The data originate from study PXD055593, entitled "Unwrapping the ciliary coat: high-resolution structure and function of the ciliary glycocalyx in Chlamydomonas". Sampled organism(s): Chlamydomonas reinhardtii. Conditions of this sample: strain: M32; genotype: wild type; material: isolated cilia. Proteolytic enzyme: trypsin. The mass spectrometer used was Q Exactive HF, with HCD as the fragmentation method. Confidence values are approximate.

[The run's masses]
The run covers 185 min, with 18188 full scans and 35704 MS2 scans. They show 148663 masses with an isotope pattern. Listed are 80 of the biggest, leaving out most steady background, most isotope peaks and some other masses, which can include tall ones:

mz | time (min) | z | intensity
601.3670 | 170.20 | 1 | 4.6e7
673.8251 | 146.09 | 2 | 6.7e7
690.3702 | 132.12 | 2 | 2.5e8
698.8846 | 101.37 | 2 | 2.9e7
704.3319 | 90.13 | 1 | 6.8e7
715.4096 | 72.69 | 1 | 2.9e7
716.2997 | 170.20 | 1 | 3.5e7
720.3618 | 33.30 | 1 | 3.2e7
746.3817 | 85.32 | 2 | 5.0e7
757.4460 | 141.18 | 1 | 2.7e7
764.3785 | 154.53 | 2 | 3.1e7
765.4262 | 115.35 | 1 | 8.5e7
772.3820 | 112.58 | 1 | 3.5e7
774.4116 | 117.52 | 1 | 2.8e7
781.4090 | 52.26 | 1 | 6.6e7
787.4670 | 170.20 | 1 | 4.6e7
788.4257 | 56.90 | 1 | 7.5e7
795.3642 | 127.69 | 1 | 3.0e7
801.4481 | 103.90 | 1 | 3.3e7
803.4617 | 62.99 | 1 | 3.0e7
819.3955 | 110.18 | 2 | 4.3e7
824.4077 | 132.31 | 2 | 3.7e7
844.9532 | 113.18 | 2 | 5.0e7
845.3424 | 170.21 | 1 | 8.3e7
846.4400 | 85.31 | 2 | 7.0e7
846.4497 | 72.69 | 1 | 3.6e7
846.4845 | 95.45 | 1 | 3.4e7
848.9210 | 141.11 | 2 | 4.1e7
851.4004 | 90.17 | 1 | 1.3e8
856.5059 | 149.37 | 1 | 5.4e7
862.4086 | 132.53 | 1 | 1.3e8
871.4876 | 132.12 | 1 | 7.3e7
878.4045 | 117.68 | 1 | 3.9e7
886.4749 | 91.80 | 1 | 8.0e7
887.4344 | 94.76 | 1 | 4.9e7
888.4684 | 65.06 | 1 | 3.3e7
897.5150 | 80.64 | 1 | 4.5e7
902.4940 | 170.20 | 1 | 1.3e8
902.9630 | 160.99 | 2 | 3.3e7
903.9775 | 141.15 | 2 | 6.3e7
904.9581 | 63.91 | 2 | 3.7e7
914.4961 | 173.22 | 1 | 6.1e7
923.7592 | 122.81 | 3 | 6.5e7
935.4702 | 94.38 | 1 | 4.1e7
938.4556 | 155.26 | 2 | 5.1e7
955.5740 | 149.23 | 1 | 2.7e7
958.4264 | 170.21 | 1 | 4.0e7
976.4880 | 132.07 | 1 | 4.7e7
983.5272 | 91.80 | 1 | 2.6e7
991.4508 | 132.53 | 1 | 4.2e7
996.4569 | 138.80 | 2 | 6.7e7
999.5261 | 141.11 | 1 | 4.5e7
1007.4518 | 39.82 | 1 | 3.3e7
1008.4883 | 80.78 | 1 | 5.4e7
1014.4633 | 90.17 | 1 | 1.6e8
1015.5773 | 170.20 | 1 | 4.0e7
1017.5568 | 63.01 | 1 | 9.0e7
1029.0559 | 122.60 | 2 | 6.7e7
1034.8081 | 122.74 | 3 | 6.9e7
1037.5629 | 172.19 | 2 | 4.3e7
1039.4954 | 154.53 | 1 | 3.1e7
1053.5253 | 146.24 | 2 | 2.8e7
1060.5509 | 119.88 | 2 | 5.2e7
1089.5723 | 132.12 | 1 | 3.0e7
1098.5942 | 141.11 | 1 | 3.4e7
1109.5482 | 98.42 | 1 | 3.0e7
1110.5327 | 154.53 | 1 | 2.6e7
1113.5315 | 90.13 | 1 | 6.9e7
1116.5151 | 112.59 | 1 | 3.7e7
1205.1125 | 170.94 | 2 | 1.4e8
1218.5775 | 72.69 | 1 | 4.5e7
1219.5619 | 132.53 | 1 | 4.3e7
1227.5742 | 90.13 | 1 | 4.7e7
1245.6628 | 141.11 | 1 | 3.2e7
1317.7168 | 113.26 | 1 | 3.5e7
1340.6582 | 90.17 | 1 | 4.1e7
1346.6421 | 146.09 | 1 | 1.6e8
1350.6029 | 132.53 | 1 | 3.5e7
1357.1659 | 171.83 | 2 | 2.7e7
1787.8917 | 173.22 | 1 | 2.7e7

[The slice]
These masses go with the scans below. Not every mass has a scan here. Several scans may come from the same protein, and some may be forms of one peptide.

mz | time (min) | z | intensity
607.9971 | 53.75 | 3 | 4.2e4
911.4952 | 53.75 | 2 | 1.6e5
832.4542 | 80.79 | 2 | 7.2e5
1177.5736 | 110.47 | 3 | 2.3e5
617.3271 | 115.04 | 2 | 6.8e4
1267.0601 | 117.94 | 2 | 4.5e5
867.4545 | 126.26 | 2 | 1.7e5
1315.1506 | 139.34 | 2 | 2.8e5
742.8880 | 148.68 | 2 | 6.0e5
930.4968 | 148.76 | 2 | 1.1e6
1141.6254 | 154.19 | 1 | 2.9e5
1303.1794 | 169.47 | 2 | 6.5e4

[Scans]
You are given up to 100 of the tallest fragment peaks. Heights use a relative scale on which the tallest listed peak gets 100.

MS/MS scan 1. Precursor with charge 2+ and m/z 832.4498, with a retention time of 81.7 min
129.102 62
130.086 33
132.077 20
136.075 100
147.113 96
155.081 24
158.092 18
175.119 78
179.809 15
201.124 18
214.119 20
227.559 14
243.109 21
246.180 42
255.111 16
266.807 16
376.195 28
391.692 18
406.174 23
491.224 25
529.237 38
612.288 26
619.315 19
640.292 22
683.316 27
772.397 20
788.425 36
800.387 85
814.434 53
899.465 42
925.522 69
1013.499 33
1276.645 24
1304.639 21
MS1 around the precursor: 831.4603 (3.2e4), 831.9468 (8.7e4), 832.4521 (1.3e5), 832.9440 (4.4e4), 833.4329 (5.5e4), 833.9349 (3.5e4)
Matches:
1) RQEDATVVNQYIVK isolated at M+1 | 0.99
Protein: Uncharacterized protein (CHLRE_04g225200v5, A0A2K3DUK2)
Identified fragments: {"y1": 147.113, "y2": 246.180, "b4": 529.237, "b7": 800.387, "b8": 899.465, "b9": 1013.499, "b11": 1304.639, "y1-H2O": 129.102, "y1-NH3": 130.086, "b6-H2O": 683.316, "b7-H2O++": 391.692, "a7": 772.397, "int. TV": 201.124, "int. VN": 214.119, "int. NQ": 243.109, "int. NQY": 406.174, "Y immonium": 136.075}

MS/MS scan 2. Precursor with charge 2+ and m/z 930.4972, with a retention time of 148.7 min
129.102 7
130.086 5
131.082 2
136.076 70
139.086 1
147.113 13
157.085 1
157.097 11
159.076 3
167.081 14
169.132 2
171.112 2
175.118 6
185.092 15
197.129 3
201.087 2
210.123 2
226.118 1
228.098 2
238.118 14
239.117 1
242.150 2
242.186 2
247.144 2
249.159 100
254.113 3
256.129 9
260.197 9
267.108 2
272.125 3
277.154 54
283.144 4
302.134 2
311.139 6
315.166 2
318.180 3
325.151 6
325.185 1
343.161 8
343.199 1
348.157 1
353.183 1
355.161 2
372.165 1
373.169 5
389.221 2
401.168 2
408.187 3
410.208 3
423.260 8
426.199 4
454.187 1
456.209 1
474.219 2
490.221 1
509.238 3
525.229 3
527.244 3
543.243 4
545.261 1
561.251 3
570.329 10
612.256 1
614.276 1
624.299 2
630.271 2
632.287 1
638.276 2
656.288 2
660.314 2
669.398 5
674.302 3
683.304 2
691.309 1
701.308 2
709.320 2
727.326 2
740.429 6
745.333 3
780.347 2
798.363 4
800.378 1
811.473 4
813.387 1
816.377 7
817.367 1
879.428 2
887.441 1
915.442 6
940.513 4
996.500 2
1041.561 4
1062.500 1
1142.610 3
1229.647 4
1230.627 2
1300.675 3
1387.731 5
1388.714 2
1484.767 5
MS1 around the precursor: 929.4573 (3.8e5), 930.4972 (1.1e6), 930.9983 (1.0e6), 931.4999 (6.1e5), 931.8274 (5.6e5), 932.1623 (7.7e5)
Matches:
1) YLVPSASTTEAAVFYLK | 0.99
Protein: 14-3-3-like protein (erb14, Q7X7A7)
Identified fragments: {"y1": 147.113, "y2": 260.197, "y3": 423.260, "y4": 570.329, "y5": 669.398, "y6": 740.429, "y7": 811.473, "y8": 940.513, "y9": 1041.561, "y10": 1142.610, "y11": 1229.647, "y12": 1300.675, "y14": 1484.767, "b2": 277.154, "y1-H2O": 129.102, "y1-NH3": 130.086, "y2-H2O": 242.186, "a2": 249.159, "int. SA-CO": 131.082, "int. PS-CO": 157.097, "int. SA": 159.076, "int. PS-H2O": 167.081, "int. VP-CO": 169.132, "int. AV": 171.112, "int. PS": 185.092, "int. VP": 197.129, "int. EA": 201.087, "int. PSA-H2O": 238.118, "int. AAV": 242.150, "int. VF": 247.144, "int. EAA-H2O": 254.113, "int. PSA": 256.129, "int. EAA": 272.125, "int. FY-CO": 283.144, "int. TEA": 302.134, "int. FY": 311.139, "int. AVF": 318.180, "int. PSAS": 343.161, "int. TEAA": 373.169, "int. AAVF": 389.221, "int. VFY": 410.208, "Y immonium": 136.076}

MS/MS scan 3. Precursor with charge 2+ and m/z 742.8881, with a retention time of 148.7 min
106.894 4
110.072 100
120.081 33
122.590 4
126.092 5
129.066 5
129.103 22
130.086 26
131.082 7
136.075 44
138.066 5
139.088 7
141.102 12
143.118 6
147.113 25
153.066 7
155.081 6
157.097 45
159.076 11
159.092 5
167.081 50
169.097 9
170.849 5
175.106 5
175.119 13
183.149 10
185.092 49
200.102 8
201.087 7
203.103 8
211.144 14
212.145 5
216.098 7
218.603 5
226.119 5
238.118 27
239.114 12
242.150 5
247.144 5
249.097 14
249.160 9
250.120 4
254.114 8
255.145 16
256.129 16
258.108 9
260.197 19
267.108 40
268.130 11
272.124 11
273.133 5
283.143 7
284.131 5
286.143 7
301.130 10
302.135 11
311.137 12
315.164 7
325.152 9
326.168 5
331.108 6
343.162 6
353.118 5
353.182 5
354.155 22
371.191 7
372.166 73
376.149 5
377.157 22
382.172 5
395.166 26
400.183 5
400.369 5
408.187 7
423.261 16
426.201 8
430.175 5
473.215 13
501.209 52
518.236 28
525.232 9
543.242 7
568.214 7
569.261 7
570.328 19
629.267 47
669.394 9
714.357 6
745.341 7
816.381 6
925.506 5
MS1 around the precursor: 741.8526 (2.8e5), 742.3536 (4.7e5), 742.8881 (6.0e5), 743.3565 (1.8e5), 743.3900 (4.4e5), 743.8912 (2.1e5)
Compared with scan 2, this peptide measures about 375.22 Da lighter. The peaks in common include scan 2's y1, y2, y3, y4 and y5.
Matches:
1) PSASTTEAAVFYLK | 0.99
Protein: 14-3-3-like protein (erb14, Q7X7A7)
Identified fragments: {"y1": 147.113, "y2": 260.197, "y3": 423.261, "y4": 570.328, "y5": 669.394, "b2": 185.092, "b3": 256.129, "b4": 343.162, "b8": 745.341, "b9": 816.381, "y1-H2O": 129.103, "y1-NH3": 130.086, "b2-H2O": 167.081, "b3-H2O": 238.118, "b4-H2O": 325.152, "b5-H2O": 426.201, "a2": 157.097, "int. AAV": 242.150, "int. EAA-H2O": 254.114, "int. EAA": 272.124, "int. TEA": 302.135, "int. EAAV": 371.191, "F immonium": 120.081, "Y immonium": 136.075}

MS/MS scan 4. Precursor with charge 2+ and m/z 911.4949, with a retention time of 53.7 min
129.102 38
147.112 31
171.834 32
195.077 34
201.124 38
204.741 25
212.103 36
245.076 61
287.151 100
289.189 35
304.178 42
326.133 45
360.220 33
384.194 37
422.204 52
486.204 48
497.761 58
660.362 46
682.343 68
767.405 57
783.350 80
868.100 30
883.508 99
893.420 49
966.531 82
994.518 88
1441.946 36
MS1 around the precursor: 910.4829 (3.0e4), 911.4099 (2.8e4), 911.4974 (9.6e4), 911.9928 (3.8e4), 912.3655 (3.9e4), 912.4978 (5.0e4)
Matches:
1) FRPIGGGATHPAGSGVAAAK | 0.90
Protein: Uncharacterized protein (CHLRE_11g477100v5, A0A2K3D8F0)
Identified fragments: {"y1": 147.112, "y3": 289.189, "y4": 360.220, "y8": 660.362, "b2": 304.178, "b10": 994.518, "b10++": 497.761, "b15++": 682.343, "b17++": 767.405, "y1-H2O": 129.102, "y2-NH3": 201.124, "b2-NH3": 287.151}

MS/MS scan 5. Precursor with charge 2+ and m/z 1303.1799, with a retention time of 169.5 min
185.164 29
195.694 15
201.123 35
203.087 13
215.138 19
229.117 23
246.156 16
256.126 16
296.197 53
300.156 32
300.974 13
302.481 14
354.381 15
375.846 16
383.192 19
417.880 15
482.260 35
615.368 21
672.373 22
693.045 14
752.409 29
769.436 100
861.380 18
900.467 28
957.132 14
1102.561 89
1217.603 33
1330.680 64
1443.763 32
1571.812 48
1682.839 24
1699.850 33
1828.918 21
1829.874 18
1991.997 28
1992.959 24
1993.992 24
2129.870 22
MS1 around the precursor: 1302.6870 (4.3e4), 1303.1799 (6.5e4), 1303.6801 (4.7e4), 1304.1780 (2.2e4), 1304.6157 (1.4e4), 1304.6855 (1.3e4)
Matches:
1) LSLVEAYEQGAILDTTMPGAANLAR isolated at M+1 | 0.99
Protein: Uncharacterized protein (CHLRE_04g225200v5, A0A2K3DUK2)
Identified fragments: {"y2": 246.156, "y6": 615.368, "y7": 672.373, "y8": 769.436, "y9": 900.467, "y11": 1102.561, "y12": 1217.603, "y13": 1330.680, "y14": 1443.763, "y16": 1571.812, "y17": 1699.850, "y18": 1828.918, "y19": 1991.997, "b2": 201.123, "y8-NH3": 752.409, "y17-NH3": 1682.839, "b3-H2O": 296.197, "int. VE": 229.117, "int. VEA": 300.156}

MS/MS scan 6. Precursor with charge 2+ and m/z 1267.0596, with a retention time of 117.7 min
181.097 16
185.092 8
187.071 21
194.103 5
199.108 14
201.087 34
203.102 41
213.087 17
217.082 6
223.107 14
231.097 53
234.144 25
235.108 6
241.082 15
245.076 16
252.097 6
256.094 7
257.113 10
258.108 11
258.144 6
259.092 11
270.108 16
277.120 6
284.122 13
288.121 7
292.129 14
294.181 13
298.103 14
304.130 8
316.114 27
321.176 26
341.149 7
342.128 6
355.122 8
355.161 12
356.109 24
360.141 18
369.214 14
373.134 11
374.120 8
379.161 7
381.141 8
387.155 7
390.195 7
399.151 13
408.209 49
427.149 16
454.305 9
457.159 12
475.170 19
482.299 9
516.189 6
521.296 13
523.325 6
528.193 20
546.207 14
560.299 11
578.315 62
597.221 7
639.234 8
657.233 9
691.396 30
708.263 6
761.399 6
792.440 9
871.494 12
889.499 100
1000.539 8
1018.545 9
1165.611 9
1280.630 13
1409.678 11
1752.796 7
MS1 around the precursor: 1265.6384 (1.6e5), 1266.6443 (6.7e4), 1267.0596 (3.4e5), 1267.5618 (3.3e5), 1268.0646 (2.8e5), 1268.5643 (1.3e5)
Matches:
1) TEEDAEASYQEDFEPTLGLSSSK | 0.99
Protein: Uncharacterized protein (CHLRE_11g477100v5, A0A2K3D8F0)
Identified fragments: {"y2": 234.144, "y3": 321.176, "y4": 408.209, "y5": 521.296, "y6": 578.315, "y7": 691.396, "y8": 792.440, "y9": 889.499, "y10": 1018.545, "y11": 1165.611, "y12": 1280.630, "y13": 1409.678, "b2": 231.097, "b3": 360.141, "b4": 475.170, "b5": 546.207, "y4-H2O": 390.195, "y6-H2O": 560.299, "y9-H2O": 871.494, "y10-H2O": 1000.539, "b2-H2O": 213.087, "b3-H2O": 342.128, "b4-H2O": 457.159, "b5-H2O": 528.193, "b6-H2O": 657.233, "a2": 203.102, "int. PT-H2O": 181.097, "int. DA": 187.071, "int. PT": 199.108, "int. AE": 201.087, "int. ED-CO": 217.082, "int. EE-H2O": 241.082, "int. ED": 245.076, "int. QE": 258.108, "int. GLS": 258.144, "int. EE": 259.092, "int. EAS-H2O": 270.108, "int. FE": 277.120, "int. EAS": 288.121, "int. YQ": 292.129, "int. EDA-H2O": 298.103, "int. EDA": 316.114, "int. QED-H2O": 355.122, "int. EED-H2O": 356.109, "int. PTLG": 369.214, "int. QED": 373.134, "int. EED": 374.120, "int. SYQ": 379.161, "int. PTLGL": 482.299}

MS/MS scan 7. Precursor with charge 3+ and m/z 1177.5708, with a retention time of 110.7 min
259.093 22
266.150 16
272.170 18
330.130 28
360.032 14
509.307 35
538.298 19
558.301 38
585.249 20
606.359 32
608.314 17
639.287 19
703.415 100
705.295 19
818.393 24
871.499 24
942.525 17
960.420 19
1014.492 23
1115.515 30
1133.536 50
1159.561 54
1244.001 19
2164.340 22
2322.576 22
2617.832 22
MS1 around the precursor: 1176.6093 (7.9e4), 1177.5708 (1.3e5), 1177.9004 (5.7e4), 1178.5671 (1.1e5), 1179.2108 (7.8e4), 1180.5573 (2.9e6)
Matches:
1) AM[Oxidation]HAASPPPAEEAEEEEAAAAASPAIAAPAPPPPAPK isolated at M+2 | 0.60
Protein: Uncharacterized protein (CHLRE_11g477100v5, A0A2K3D8F0), if the peptide is right
Identified fragments: {"y5": 509.307, "y6": 606.359, "y7": 703.415, "y9": 871.499, "y10": 942.525, "b6": 585.249, "int. PPA": 266.150, "int. AEE": 330.130}

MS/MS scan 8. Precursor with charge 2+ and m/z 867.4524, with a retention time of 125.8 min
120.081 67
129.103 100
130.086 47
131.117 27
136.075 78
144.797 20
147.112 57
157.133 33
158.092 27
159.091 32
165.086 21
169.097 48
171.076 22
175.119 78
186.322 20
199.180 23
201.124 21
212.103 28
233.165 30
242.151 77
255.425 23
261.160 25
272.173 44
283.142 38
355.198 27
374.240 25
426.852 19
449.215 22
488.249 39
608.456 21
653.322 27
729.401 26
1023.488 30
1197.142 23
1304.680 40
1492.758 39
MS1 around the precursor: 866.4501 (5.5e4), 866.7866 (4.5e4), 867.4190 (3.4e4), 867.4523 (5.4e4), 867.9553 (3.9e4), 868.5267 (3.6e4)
Matches:
1) LQTSPAIYMGALSPER | 0.90
Protein: Uncharacterized protein (CHLRE_12g511300v5, A0A2K3D2J5)
Identified fragments: {"y1": 175.119, "y4": 488.249, "y7": 729.401, "y9": 1023.488, "y12": 1304.680, "y14": 1492.758, "b2": 242.151, "y1-NH3": 158.092, "Y immonium": 136.075}

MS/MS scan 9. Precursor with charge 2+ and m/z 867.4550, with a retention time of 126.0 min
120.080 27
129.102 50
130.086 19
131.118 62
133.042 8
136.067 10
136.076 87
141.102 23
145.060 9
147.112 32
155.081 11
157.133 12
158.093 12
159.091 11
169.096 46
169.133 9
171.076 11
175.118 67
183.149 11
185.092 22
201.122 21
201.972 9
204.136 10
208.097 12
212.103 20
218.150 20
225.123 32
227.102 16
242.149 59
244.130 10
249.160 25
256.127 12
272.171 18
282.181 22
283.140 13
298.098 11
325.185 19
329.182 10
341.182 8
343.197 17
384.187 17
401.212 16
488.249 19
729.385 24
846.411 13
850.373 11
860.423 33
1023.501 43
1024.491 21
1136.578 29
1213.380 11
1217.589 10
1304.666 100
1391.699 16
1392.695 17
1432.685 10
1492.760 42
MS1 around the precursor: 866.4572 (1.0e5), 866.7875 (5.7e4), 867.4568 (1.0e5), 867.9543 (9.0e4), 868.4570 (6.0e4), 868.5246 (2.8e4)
The same precursor as scan 8 and at about the same time. Recurring here: that scan's b2, y1, y4, y7, y9, y12 and y14.
Matches:
1) LQTSPAIYMGALSPER | 0.99
Protein: Uncharacterized protein (CHLRE_12g511300v5, A0A2K3D2J5)
Identified fragments: {"y1": 175.118, "y3": 401.212, "y4": 488.249, "y7": 729.385, "y8": 860.423, "y9": 1023.501, "y10": 1136.578, "y12": 1304.666, "y13": 1391.699, "y14": 1492.760, "b2": 242.149, "b3": 343.197, "y1-NH3": 158.093, "y3-NH3": 384.187, "b2-NH3": 225.123, "b3-H2O": 325.185, "int. PA-CO": 141.102, "int. PA": 169.096, "int. SP": 185.092, "int. LS": 201.122, "int. PE": 227.102, "int. SPA": 256.127, "int. PAI": 282.181, "int. GALS": 329.182, "Y immonium": 136.076, "y13 isotope": 1392.695}

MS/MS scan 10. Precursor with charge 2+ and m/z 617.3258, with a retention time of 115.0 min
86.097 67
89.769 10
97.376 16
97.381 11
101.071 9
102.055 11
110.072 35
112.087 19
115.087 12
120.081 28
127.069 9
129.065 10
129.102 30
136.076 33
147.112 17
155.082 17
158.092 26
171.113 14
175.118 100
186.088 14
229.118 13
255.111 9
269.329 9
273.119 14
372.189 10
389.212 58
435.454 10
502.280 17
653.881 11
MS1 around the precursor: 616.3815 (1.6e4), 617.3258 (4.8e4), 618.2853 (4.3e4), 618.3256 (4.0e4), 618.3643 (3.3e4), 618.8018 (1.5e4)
Matches: not identified

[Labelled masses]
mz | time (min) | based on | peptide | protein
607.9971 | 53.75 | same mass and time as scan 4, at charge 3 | FRPIGGGATHPAGSGVAAAK | Uncharacterized protein (A0A2K3D8F0)
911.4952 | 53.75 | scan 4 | FRPIGGGATHPAGSGVAAAK | Uncharacterized protein (A0A2K3D8F0)
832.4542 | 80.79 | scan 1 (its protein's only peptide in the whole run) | RQEDATVVNQYIVK isolated at M+1 | Uncharacterized protein (A0A2K3DUK2) (rests on one peptide)
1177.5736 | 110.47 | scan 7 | AM[Oxidation]HAASPPPAEEAEEEEAAAAASPAIAAPAPPPPAPK isolated at M+2 (uncertain) | Uncharacterized protein (A0A2K3D8F0), if the peptide is right
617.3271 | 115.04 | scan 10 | unknown | -
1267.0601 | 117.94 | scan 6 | TEEDAEASYQEDFEPTLGLSSSK | Uncharacterized protein (A0A2K3D8F0)
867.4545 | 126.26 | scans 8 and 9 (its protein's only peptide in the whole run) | LQTSPAIYMGALSPER | Uncharacterized protein (A0A2K3D2J5) (rests on one peptide)
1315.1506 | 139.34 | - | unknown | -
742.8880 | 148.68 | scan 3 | PSASTTEAAVFYLK | erb14
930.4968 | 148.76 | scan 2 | YLVPSASTTEAAVFYLK | erb14
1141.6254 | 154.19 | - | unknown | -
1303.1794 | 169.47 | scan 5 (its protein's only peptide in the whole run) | LSLVEAYEQGAILDTTMPGAANLAR isolated at M+1 | Uncharacterized protein (A0A2K3DUK2) (rests on one peptide)

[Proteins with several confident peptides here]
- Scans 1 and 5: 2 peptides of Uncharacterized protein (CHLRE_04g225200v5, A0A2K3DUK2). These scans cover residues 524-537 and 974-998 of its 1268 residues.
- Scans 2 and 3: 2 peptides of 14-3-3-like protein (erb14, Q7X7A7). These scans cover residues 112-128 of its 247 residues.
- Scans 4 and 6: 2 peptides of Uncharacterized protein (CHLRE_11g477100v5, A0A2K3D8F0). These scans cover residues 149-171 and 479-498 of its 574 residues. Scan 7 may belong here too.